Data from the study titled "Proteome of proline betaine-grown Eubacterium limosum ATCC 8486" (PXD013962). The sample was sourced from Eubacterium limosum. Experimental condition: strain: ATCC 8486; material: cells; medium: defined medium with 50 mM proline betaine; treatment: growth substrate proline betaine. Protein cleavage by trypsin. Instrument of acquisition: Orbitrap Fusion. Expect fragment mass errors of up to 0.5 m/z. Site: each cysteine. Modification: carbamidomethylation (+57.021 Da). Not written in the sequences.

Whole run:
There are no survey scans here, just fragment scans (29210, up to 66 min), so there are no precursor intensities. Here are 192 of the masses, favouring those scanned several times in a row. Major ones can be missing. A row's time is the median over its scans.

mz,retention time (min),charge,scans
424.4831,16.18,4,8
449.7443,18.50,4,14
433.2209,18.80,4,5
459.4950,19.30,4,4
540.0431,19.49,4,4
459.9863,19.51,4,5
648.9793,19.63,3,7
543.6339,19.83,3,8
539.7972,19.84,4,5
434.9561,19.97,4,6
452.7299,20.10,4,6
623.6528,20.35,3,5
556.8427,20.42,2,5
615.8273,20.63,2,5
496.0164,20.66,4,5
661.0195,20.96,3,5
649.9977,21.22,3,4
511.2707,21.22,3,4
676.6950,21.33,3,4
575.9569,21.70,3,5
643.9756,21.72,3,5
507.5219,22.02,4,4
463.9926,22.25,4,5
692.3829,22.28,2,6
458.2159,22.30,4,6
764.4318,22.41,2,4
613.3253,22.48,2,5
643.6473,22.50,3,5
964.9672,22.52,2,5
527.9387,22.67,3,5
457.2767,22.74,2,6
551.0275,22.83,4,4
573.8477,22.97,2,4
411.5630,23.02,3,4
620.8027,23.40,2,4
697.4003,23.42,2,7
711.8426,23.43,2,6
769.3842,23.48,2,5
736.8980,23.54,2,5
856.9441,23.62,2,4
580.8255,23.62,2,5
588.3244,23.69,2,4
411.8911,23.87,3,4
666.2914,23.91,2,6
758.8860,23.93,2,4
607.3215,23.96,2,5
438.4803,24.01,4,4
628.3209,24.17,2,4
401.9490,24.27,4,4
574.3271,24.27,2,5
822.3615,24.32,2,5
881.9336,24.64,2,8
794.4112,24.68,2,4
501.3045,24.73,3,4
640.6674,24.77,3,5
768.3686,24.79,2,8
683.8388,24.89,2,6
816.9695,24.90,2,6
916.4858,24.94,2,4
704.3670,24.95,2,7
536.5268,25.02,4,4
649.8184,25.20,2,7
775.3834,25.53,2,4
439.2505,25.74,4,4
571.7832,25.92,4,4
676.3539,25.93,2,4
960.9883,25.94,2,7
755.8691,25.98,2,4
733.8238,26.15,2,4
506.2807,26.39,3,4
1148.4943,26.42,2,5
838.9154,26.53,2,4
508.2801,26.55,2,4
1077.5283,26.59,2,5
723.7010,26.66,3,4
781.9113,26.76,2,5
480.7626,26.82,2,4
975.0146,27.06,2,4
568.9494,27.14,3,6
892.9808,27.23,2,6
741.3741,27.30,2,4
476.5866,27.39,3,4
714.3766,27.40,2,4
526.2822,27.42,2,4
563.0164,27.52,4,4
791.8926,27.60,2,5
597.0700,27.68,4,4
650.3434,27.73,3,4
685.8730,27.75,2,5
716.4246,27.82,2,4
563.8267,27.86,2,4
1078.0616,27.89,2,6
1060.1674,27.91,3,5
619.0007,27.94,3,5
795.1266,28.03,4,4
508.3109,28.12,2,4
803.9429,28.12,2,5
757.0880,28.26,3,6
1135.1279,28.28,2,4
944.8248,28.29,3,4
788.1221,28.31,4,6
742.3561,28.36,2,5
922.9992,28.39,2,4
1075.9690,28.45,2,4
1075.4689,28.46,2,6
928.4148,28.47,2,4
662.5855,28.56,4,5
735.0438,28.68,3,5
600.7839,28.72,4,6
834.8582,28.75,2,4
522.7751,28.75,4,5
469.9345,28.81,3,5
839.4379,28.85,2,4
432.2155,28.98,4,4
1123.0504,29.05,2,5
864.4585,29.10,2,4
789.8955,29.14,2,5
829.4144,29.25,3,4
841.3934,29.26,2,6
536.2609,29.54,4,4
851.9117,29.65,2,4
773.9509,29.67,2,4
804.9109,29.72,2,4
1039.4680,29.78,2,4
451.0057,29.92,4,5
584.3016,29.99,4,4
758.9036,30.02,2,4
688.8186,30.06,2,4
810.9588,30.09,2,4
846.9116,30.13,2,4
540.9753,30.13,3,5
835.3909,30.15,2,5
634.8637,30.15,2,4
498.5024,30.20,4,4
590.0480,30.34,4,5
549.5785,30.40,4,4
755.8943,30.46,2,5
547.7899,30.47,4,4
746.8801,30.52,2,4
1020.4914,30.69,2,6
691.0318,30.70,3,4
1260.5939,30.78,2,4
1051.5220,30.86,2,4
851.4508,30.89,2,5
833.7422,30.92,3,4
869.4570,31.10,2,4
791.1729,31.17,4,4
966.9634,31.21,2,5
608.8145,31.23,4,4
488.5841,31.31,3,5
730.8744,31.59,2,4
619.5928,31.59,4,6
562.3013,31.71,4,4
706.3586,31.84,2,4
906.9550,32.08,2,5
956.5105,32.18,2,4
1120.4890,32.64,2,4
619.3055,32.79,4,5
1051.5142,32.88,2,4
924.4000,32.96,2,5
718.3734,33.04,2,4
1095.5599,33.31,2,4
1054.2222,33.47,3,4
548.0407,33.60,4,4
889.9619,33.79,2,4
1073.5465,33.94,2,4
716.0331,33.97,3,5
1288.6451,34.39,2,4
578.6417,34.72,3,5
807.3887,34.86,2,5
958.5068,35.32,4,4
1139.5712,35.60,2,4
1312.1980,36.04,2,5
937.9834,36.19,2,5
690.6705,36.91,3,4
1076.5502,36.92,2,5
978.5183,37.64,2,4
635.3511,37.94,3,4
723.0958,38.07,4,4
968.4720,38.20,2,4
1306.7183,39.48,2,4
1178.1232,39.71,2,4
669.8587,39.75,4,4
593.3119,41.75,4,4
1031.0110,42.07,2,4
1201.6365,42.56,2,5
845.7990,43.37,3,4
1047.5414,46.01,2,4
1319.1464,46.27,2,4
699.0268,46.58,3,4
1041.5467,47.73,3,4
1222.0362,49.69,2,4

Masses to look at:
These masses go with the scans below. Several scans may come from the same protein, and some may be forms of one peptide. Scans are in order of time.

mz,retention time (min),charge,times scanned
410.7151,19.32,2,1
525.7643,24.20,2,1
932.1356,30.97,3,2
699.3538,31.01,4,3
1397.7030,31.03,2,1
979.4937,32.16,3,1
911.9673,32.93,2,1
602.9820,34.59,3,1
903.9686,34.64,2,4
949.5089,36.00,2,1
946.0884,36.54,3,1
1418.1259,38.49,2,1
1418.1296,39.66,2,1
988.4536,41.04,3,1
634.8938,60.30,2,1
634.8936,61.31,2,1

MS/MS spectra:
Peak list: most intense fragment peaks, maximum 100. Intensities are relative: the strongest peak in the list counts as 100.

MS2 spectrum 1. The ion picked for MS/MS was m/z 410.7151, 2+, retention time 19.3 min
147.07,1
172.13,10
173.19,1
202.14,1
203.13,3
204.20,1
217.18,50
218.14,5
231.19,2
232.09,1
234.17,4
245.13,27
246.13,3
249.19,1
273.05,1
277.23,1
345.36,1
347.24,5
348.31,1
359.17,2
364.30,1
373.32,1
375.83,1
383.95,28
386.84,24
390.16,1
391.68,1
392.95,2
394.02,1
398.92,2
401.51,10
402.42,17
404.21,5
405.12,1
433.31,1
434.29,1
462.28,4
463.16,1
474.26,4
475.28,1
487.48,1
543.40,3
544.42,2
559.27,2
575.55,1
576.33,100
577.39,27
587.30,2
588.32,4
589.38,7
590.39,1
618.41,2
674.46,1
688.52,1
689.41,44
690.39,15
Matches:
  MLNDISK: high
Matched peaks:
576.33	y5
217.18	a2
689.41	y6
577.39	y5 13C
245.13	b2
690.39	y6 13C
401.51	prec-H2O++
347.24	y3
474.26	b4
462.28	y4
234.17	y2
359.17	b3
463.16	y4 13C
475.28	b4 13C

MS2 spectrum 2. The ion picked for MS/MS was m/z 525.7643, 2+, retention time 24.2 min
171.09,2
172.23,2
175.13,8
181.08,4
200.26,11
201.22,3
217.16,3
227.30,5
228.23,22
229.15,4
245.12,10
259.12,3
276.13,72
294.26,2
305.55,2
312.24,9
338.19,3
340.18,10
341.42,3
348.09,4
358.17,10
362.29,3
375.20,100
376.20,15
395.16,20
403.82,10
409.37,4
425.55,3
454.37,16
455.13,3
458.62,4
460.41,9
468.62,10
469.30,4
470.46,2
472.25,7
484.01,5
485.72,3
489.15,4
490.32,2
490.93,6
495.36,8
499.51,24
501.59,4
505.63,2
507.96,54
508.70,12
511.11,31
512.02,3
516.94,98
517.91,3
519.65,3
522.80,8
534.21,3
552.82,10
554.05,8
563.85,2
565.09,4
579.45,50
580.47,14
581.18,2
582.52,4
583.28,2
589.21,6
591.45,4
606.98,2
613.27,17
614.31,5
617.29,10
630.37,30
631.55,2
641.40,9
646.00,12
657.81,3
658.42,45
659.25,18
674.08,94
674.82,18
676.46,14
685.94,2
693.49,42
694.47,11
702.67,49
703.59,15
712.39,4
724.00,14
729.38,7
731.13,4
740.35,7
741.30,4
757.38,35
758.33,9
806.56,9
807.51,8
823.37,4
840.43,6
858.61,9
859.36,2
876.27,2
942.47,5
Matches:
  EDINGFVTR: high
Matched peaks:
375.20	y3
516.94	prec-H2O++
276.13	y2
579.45	y5
658.42	b6-H2O
693.49	y6
757.38	b7-H2O
659.25	b6-H2O 13C
454.37	b4-H2O
376.20	y3 13C
580.47	y5 13C
676.46	b6
694.47	y6 13C
340.18	b3-H2O
403.82	y7++
358.17	b3
245.12	b2
806.56	y7
858.61	b8-H2O
758.33	b7-H2O 13C
175.13	y1
472.25	b4
227.30	b2-H2O
217.16	a2

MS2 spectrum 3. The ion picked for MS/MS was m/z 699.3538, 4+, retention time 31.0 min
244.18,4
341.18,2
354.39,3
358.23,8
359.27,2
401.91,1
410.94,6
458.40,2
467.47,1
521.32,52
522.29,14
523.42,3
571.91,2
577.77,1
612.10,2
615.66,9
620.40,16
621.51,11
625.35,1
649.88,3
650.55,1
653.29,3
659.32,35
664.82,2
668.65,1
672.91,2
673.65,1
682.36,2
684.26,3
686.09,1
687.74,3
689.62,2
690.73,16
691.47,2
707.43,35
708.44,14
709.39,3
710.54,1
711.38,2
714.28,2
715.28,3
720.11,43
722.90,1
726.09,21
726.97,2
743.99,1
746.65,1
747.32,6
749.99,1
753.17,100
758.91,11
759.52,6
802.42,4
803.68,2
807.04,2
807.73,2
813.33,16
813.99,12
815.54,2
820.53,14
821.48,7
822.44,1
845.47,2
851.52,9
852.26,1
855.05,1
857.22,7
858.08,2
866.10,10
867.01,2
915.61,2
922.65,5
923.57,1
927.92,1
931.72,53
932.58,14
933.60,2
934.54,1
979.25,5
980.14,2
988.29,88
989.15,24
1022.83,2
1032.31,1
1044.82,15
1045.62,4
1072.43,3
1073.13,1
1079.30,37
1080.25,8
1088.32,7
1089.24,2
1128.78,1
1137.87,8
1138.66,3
Matches:
  LTEYSEHKLDLNEGTMILSVYNPK: high
Matched peaks:
988.29	b17++
931.72	b16++
521.32	y4
1079.30	b19-H2O++
707.43	y6
659.32	b17+++
726.09	b19+++
620.40	y5
813.33	b21+++
1044.82	b18++
522.29	y4 13C
820.53	y7
708.44	y6 13C
758.91	b20+++
866.10	b15++
851.52	b22+++
1137.87	b20++
358.23	y3
821.48	y7 13C
1088.32	b19++
410.94	y7++
244.18	y2
802.42	y7-H2O
354.39	y6++
359.27	y3 13C

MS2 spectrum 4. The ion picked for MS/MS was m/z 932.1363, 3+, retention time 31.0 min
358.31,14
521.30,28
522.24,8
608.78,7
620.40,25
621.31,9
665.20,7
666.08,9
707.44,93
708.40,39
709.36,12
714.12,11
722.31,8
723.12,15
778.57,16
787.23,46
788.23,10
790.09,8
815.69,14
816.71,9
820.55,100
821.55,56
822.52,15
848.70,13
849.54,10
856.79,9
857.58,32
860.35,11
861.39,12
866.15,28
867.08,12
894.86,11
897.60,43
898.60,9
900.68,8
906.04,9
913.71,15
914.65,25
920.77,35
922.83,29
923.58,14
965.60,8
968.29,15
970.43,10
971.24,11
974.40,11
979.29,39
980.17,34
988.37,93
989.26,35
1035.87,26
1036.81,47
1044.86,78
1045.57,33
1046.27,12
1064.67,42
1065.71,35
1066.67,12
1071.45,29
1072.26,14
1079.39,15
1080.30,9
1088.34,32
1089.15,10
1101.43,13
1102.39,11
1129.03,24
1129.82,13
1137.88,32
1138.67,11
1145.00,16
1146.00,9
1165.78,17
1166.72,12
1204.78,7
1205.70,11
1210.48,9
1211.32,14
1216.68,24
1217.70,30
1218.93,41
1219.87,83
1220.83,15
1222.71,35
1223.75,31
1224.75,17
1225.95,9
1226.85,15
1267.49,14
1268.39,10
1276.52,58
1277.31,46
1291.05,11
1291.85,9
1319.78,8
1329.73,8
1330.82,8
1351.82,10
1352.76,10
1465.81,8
The same neutral mass as scan 3, at another charge and at about the same time. The peaks in common include scan 3's b18++, b19++, b20++, y3, y4, y5, y6 and y7.
Matches:
  LTEYSEHKLDLNEGTMILSVYNPK: high
Matched peaks:
820.55	y7
988.37	b17++
707.44	y6
1044.86	b18++
1276.52	b22++
821.55	y7 13C
1036.81	y18++
787.23	b13++
1064.67	y9
1218.93	b21++
708.40	y6 13C
1065.71	y9 13C
1222.71	y11
1137.88	b20++
1088.34	b19++
1223.75	y11 13C
866.15	b15++
521.30	y4
620.40	y5
1216.68	b10
1165.78	y10
968.29	y17++
358.31	y3
815.69	b14++
1166.72	y10 13C
1205.70	y11-NH3
860.35	b7
1352.76	y12 13C
1351.82	y12
621.31	y5 13C
522.24	y4 13C
1330.82	b11 13C
790.09	y14++
1329.73	b11
1465.81	y13
1204.78	y11-H2O
608.78	b10++
665.20	b11++

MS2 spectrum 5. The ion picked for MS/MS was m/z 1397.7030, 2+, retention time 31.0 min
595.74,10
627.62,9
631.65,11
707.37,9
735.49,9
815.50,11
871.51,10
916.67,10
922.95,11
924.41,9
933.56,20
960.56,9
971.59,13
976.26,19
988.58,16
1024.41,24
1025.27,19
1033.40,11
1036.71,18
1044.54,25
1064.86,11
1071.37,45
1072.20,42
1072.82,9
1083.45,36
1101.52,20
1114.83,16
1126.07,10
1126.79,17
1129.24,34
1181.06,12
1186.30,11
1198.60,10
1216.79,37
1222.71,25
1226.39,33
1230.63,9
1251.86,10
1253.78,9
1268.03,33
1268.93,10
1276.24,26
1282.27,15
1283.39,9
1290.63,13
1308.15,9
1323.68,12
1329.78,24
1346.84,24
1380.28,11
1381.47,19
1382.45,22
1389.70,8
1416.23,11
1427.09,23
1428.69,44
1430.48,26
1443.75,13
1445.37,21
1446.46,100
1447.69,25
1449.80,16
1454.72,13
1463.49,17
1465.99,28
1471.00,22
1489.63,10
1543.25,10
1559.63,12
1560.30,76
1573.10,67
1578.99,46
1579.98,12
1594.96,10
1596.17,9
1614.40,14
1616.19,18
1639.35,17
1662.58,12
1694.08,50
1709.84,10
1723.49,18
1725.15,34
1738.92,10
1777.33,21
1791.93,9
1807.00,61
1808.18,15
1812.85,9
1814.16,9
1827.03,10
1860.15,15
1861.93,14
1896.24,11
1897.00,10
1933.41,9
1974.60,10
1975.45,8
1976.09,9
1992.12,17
Same neutral mass as scan 4, at another charge and at about the same time. Shared peaks include that scan's b10, b11, y6, y9, y11, y13 and y18++.
Matches:
  LTEYSEHKLDLNEGTMILSVYNPK: high
Matched peaks:
1573.10	b13
1807.00	y16
1694.08	y15
1578.99	y14
1216.79	b10
1226.39	y21++
1465.99	y13
1222.71	y11
1329.78	b11
933.56	y8
1101.52	y19++ or b9
1036.71	y18++
988.58	b8
1808.18	y16 13C
1861.93	b16
971.59	b8-NH3
1443.75	b12
1579.98	y14 13C
1064.86	y9
916.67	y8-NH3
1198.60	b10-H2O
707.37	y6
960.56	a8

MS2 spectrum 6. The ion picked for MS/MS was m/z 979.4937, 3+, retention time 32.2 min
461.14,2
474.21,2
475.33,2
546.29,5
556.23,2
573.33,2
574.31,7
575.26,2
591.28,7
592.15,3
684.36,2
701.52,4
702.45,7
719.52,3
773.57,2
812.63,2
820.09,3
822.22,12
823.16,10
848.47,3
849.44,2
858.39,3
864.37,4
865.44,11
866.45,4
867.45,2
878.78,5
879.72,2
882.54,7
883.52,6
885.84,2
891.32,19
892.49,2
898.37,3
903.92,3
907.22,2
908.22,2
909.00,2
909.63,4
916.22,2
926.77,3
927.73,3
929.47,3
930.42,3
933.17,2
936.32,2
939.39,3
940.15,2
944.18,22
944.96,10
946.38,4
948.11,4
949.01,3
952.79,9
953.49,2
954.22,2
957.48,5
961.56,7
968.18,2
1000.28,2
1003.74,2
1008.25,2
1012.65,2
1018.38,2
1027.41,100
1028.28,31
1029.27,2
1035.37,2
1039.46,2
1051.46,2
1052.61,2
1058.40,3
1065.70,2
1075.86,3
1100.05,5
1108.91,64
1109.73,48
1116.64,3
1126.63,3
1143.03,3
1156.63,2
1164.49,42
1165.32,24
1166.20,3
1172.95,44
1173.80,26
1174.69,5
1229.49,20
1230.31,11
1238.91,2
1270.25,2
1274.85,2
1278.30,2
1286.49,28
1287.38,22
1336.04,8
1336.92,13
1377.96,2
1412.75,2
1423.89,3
Matches: not identified

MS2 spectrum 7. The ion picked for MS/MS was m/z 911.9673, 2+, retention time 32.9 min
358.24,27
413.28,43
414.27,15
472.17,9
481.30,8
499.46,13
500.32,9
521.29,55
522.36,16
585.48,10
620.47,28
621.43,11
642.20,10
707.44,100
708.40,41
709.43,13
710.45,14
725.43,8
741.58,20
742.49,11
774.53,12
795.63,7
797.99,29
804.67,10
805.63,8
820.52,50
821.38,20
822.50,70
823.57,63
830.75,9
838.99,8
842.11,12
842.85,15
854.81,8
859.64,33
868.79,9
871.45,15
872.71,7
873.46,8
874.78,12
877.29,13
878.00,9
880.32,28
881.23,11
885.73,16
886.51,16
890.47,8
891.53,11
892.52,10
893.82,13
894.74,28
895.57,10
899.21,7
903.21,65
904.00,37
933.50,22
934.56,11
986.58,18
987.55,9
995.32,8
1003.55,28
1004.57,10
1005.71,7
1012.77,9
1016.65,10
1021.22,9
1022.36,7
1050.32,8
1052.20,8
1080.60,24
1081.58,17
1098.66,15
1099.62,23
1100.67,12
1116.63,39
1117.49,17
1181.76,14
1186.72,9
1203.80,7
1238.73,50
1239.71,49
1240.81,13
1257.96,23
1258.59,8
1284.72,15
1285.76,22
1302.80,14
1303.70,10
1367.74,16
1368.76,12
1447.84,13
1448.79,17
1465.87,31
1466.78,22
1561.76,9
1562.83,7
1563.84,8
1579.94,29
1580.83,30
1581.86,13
Compared with scan 3, this peptide measures about 971.47 Da lighter. The peaks in common include that scan's y3, y4, y5, y6 and y7.
Matches:
  LDLNEGTM(ox)ILSVYNPK: high
Matched peaks:
707.44	y6
903.21	prec-H2O++
521.29	y4
820.52	y7
1238.73	y11
708.40	y6 13C
1116.63	b10
1465.87	b13
1580.83	b14 13C
1579.94	b14
797.99	y14++
620.47	y5
1003.55	b9
358.24	y3
1080.60	y9
1099.62	b10-NH3
933.50	y8
1285.76	b12-NH3
1466.78	b13 13C
821.38	y7 13C
741.58	y13++
986.58	b9-NH3
1081.58	y9 13C
1117.49	b10 13C
1448.79	b13-NH3
1367.74	y12
522.36	y4 13C
1284.72	b12-H2O
1098.66	b10-H2O
1302.80	b12
1181.76	y10
1447.84	b13-H2O
1368.76	y12 13C
1100.67	b10-NH3 13C
934.56	y8 13C
621.43	y5 13C
585.48	b5
1004.57	b9 13C
1303.70	b12 13C
1186.72	b11-NH3
1561.76	b14-H2O
987.55	b9-NH3 13C
873.46	b8-NH3
890.47	b8
725.43	b7-H2O
1203.80	b11

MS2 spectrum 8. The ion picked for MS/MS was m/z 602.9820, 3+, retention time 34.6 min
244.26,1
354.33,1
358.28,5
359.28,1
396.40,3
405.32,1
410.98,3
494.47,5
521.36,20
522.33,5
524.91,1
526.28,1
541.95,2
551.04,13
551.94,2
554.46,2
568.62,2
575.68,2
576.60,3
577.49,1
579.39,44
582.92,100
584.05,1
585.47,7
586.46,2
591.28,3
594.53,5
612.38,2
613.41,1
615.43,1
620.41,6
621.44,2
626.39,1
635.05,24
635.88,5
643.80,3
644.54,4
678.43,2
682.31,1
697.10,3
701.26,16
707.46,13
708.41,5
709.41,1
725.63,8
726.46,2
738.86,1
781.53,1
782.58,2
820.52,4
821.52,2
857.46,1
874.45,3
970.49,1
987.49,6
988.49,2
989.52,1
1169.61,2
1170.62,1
Against scan 7, the neutral mass is about 16.00 Da lighter. Recurring here: that scan's y3, y4, y5, y6 and y7. Shifted by that mass: that scan's b8 to 874.45, b9 to 987.49.
Matches:
  LDLNEGTMILSVYNPK: high
Matched peaks:
582.92	y10++
635.05	b12-H2O++
521.36	y4
707.46	y6
551.04	b10++
725.63	b13++
987.49	b9
620.41	y5
522.33	y4 13C
708.41	y6 13C
594.53	b11++
358.28	y3
494.47	b9++
820.52	y7
643.80	b12++
874.45	b8
410.98	y7++
988.49	b9 13C
1169.61	b11-H2O
782.58	b14++
821.52	y7 13C
621.44	y5 13C
359.28	y3 13C

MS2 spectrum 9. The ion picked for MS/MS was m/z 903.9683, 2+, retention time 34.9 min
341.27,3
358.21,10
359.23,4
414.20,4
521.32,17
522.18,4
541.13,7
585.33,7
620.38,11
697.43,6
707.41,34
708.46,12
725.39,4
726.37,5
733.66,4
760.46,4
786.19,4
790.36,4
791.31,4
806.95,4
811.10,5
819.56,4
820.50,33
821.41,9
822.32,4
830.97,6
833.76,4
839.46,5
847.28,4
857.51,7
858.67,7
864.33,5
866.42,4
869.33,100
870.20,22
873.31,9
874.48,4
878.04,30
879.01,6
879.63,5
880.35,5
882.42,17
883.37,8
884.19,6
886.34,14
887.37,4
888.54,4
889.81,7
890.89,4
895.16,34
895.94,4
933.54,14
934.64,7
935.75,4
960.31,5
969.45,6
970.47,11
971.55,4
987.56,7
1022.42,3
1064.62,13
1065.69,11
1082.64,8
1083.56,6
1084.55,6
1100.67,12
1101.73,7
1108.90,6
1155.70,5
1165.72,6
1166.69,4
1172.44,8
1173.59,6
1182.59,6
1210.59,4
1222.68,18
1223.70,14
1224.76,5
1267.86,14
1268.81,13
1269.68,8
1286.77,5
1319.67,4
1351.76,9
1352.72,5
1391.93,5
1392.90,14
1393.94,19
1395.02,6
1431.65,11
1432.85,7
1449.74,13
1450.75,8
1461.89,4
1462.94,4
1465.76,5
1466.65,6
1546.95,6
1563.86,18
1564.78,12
The same neutral mass as scan 8, at another charge and at about the same time. The peaks in common include scan 8's b8, b9, y3, y4, y5, y6 and y7.
Matches:
  LDLNEGTMILSVYNPK: high
Matched peaks:
707.41	y6
895.16	prec-H2O++
820.50	y7
1563.86	b14
1222.68	y11
521.32	y4
933.54	y8
1223.70	y11 13C
1064.62	y9
1449.74	b13
1100.67	b10
708.46	y6 13C
1564.78	b14 13C
970.47	b9-NH3
1065.69	y9 13C
620.38	y5
358.21	y3
1351.76	y12
821.41	y7 13C
1450.75	b13 13C
1082.64	b10-H2O
987.56	b9
934.64	y8 13C
585.33	b5
1101.73	b10 13C
969.45	b9-H2O
1165.72	y10
1286.77	b12
1465.76	y13
726.37	b7-NH3
1352.72	y12 13C
971.55	b9-NH3 13C
522.18	y4 13C
1166.69	y10 13C
725.39	b7-H2O
874.48	b8
341.27	y3-NH3

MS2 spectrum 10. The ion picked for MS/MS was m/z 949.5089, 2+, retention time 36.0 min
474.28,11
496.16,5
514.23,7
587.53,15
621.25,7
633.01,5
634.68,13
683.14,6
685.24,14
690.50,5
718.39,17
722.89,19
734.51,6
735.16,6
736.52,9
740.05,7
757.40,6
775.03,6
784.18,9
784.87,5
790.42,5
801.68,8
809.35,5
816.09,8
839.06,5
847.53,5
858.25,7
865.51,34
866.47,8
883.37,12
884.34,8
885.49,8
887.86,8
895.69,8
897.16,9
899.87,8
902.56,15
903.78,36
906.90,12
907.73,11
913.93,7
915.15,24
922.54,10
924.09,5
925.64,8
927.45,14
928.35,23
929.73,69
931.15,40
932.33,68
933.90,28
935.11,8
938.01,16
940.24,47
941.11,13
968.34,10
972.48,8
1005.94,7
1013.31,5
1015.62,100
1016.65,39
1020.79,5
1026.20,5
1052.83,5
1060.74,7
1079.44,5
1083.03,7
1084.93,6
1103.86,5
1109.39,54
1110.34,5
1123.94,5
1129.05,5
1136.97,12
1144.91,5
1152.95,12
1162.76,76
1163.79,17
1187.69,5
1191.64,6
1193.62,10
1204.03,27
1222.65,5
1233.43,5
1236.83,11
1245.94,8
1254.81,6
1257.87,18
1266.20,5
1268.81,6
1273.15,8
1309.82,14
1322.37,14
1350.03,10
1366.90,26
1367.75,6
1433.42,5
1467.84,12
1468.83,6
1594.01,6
Matches:
  IMSVTGFFPVTTIAQGTK: high
Matched peaks:
1015.62	y10
1162.76	y11
940.24	prec-H2O++
1016.65	y10 13C
865.51	b8-H2O
1366.90	y13
1163.79	y11 13C
718.39	b7-H2O or y7
1309.82	y12
1467.84	y14
784.18	y15++
736.52	b7
734.51	y14++
1468.83	y14 13C
1594.01	b15
1367.75	y13 13C

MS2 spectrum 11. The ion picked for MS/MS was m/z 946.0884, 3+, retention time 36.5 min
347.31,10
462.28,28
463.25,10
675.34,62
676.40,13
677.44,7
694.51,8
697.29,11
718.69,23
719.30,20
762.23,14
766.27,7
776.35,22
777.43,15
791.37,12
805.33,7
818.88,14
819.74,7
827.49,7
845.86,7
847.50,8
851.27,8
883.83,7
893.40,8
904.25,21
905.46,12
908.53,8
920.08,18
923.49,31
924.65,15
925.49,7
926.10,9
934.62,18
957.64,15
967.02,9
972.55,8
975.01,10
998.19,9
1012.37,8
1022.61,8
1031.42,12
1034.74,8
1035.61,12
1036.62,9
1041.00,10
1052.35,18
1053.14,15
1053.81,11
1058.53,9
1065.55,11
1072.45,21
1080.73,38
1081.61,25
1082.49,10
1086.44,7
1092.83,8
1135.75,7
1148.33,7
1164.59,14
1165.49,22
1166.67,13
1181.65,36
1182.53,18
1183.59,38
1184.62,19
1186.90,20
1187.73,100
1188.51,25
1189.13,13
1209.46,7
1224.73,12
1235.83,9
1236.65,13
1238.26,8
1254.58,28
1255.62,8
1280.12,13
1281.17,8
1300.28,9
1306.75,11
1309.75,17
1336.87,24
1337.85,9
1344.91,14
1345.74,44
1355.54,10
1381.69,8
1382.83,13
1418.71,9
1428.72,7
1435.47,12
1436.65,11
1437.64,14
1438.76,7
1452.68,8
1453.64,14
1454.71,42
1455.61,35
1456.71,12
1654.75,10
Matches:
  MESANYSDDGIATVSLEEFTNVDEAK at M+1: high
Matched peaks:
1187.73	b22++
675.34	y6
1454.71	b14
1080.73	b20++
1183.59	b11
1181.65	y10
1455.61	b14 13C
923.49	y8
1254.58	b12
462.28	y4
776.35	y7
1165.49	b11-H2O
1184.62	b11 13C
1052.35	y9 or b10-H2O
1182.53	y10 13C
1309.75	b24++
924.65	y8 13C
1164.59	y10-NH3
676.40	y6 13C
1166.67	b11-H2O 13C
1035.61	y9-NH3
791.37	y14++
463.25	y4 13C
1355.54	b13
1654.75	b16
347.31	y3
1036.62	y9-NH3 13C
1255.62	b12 13C
1381.69	y12
766.27	b7-NH3
1209.46	y22++

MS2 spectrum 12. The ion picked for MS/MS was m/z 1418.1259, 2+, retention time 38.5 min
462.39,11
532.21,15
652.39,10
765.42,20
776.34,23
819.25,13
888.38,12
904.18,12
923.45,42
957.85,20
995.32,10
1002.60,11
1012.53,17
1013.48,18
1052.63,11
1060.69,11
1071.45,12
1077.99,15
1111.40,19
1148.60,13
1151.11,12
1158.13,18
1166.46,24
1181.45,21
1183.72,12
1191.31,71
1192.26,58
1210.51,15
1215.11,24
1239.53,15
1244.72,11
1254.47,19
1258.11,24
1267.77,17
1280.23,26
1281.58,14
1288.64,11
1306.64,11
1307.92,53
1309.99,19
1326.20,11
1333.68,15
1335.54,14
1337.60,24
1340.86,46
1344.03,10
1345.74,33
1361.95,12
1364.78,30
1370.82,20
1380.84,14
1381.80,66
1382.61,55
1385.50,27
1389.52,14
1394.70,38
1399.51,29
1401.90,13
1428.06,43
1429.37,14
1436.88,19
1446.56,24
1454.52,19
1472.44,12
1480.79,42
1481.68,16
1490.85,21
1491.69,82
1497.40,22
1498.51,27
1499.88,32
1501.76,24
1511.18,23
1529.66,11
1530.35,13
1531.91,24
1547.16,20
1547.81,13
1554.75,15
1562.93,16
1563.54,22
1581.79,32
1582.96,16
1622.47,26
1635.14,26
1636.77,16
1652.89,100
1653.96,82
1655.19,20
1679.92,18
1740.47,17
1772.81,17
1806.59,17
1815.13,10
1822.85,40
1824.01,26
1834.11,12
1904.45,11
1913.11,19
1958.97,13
Matches:
  MESANYSDDGIATVSLEEFTNVDEAK: fairly high
Matched peaks:
1652.89	y15
1653.96	y15 13C
1381.80	y12
1382.61	y12 13C
1480.79	y13
923.45	y8
1822.85	y17
1581.79	y14
1824.01	y17 13C
1166.46	b11-NH3
1337.60	b13-H2O
776.34	y7
1181.45	y10
765.42	b7-H2O
1254.47	b12
1454.52	b14
1013.48	b9
1636.77	b16-H2O
1481.68	y13 13C
1582.96	y14 13C
1244.72	y23++
1052.63	y9
462.39	y4
995.32	b9-H2O

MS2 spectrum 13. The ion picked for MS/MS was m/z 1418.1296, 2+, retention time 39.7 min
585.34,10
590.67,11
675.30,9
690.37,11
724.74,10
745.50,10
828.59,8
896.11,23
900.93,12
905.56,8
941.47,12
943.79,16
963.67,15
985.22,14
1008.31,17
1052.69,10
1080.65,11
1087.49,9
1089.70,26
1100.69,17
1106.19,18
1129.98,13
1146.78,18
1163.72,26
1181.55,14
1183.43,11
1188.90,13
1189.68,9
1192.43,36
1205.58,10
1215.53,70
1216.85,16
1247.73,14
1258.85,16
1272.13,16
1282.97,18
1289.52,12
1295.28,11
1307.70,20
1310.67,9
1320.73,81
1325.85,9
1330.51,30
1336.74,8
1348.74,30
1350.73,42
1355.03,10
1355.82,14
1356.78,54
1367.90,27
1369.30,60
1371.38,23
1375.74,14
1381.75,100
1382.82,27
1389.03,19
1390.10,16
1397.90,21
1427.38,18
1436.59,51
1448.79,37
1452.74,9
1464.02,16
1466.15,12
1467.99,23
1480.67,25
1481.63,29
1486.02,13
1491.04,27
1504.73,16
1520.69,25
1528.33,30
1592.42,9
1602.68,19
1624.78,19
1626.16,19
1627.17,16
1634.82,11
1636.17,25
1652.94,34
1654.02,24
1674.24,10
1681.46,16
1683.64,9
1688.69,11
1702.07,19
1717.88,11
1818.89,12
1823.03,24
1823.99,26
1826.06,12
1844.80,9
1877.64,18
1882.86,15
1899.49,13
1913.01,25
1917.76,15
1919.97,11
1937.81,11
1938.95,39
Same precursor as scan 12. Recurring here: scan 12's y9, y10, y12, y13, y15 and y17.
Matches:
  MESANYSDDGIATVSLEEFTNVDEAK: fairly high
Matched peaks:
1381.75	y12
1436.59	b14-H2O
1652.94	y15
1382.82	y12 13C
1823.99	y17 13C
1913.01	b18
1480.67	y13
1823.03	y17
1654.02	y15 13C
1355.82	b13
1181.55	y10
1183.43	b11
1919.97	y18-H2O
1052.69	y9
675.30	y6
905.56	y8-H2O

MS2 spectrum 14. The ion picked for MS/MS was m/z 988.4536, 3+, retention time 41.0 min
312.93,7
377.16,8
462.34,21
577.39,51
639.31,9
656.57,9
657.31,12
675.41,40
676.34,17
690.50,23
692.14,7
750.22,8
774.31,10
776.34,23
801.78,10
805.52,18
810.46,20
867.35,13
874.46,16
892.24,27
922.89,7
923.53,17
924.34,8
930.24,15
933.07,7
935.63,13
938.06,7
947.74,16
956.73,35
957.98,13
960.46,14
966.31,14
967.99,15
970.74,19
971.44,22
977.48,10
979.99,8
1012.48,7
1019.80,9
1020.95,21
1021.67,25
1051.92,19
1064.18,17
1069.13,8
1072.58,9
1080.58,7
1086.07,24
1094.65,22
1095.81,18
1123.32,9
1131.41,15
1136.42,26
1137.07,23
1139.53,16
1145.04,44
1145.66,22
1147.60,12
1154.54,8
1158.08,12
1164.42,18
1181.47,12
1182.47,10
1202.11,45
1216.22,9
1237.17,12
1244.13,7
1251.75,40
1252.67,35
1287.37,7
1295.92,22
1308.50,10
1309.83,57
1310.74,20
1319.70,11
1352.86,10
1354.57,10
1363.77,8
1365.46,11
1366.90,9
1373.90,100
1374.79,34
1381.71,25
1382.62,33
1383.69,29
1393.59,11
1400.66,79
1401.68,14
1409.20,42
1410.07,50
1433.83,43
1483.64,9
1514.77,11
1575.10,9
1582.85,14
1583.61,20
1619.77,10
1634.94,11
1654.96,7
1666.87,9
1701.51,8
Against scan 13, this peptide measures about 128.09 Da heavier. Recurring here: scan 13's y6 and y12. Moved by the same mass: that scan's b13 to 1483.64 (b14 here).
Matches:
  KMESANYSDDGIATVSLEEFTNVDEAK: high
Matched peaks:
1373.90	b25++
1202.11	b22++
1145.04	b21++
1409.20	b26++
675.41	y6
1251.75	b23++
956.73	b18++
1382.62	b13
1383.69	b13 13C
892.24	b17++
1381.71	y12
776.34	y7
1094.65	b20++
1020.95	b19++
462.34	y4
923.53	y8
676.34	y6 13C
1582.85	b15
1181.47	y10 or b11-NH3
657.31	y6-H2O
1352.86	y25++
1483.64	b14
656.57	b12++
1363.77	y12-H2O
924.34	y8 13C
692.14	b13++

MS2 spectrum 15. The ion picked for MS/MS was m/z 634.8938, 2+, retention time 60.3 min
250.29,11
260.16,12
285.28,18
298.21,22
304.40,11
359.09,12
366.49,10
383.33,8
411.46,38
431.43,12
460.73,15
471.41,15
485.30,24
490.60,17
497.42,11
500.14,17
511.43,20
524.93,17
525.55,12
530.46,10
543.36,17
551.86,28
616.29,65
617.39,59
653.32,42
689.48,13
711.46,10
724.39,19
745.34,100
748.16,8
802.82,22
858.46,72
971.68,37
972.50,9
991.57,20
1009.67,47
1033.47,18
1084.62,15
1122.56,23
Matches:
  LPLSLRGTRQK: very low
Matched peaks:
745.34	y6
858.46	y7
411.46	b4
1122.56	b10
431.43	y3
383.33	a4

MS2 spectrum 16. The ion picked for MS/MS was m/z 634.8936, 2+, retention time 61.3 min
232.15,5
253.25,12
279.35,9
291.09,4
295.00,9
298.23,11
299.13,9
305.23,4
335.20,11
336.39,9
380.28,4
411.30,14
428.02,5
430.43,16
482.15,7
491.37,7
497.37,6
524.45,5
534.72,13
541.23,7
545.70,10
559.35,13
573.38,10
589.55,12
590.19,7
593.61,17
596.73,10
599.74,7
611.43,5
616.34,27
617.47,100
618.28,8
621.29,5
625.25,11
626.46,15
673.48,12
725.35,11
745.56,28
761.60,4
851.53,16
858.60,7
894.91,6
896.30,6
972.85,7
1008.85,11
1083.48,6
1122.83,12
Matches:
  LPLSLRGTRQK: low
Matched peaks:
745.56	y6
411.30	b4
589.55	y5
1122.83	b10
858.60	y7
524.45	b5

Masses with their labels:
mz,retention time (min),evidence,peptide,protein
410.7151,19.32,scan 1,MLNDISK,Uncharacterized protein (A0AAC9QVF2)
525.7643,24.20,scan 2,EDINGFVTR,Uncharacterized protein (A0AAC9QVF2)
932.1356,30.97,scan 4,LTEYSEHKLDLNEGTMILSVYNPK,Uncharacterized protein (A0AAC9QVF2)
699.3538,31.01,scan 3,LTEYSEHKLDLNEGTMILSVYNPK,Uncharacterized protein (A0AAC9QVF2)
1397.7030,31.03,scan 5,LTEYSEHKLDLNEGTMILSVYNPK,Uncharacterized protein (A0AAC9QVF2)
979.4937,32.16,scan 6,unknown,-
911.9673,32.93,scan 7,LDLNEGTM(ox)ILSVYNPK,Uncharacterized protein (A0AAC9QVF2)
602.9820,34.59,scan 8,LDLNEGTMILSVYNPK,Uncharacterized protein (A0AAC9QVF2)
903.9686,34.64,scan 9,LDLNEGTMILSVYNPK,Uncharacterized protein (A0AAC9QVF2)
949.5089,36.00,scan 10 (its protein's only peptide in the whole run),IMSVTGFFPVTTIAQGTK,Uroporphyrinogen decarboxylase (URO-D) domain-containing protein (A0AAC9W1U5) (rests on one peptide)
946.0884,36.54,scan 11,MESANYSDDGIATVSLEEFTNVDEAK at M+1,Uncharacterized protein (A0AAC9QVF2)
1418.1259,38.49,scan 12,MESANYSDDGIATVSLEEFTNVDEAK,Uncharacterized protein (A0AAC9QVF2)
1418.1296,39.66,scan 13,MESANYSDDGIATVSLEEFTNVDEAK,Uncharacterized protein (A0AAC9QVF2)
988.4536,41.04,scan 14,KMESANYSDDGIATVSLEEFTNVDEAK,Uncharacterized protein (A0AAC9QVF2)
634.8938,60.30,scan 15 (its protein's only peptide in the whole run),LPLSLRGTRQK (only a guess),"ABC transporter ATP-binding protein (A0ABT5UP40), if the peptide is right (rests on one peptide)"
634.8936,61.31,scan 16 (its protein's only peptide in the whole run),LPLSLRGTRQK (only a guess),"ABC transporter ATP-binding protein (A0ABT5UP40), if the peptide is right (rests on one peptide)"

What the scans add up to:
- Scans 1, 2, 3, 4, 5, 7, 8, 9, 11, 12, 13 and 14: 6 peptides of Uncharacterized protein (B2M23_12640, A0AAC9QVF2). These scans cover residues 1-7, 12-38 and 47-79 of its 89 residues.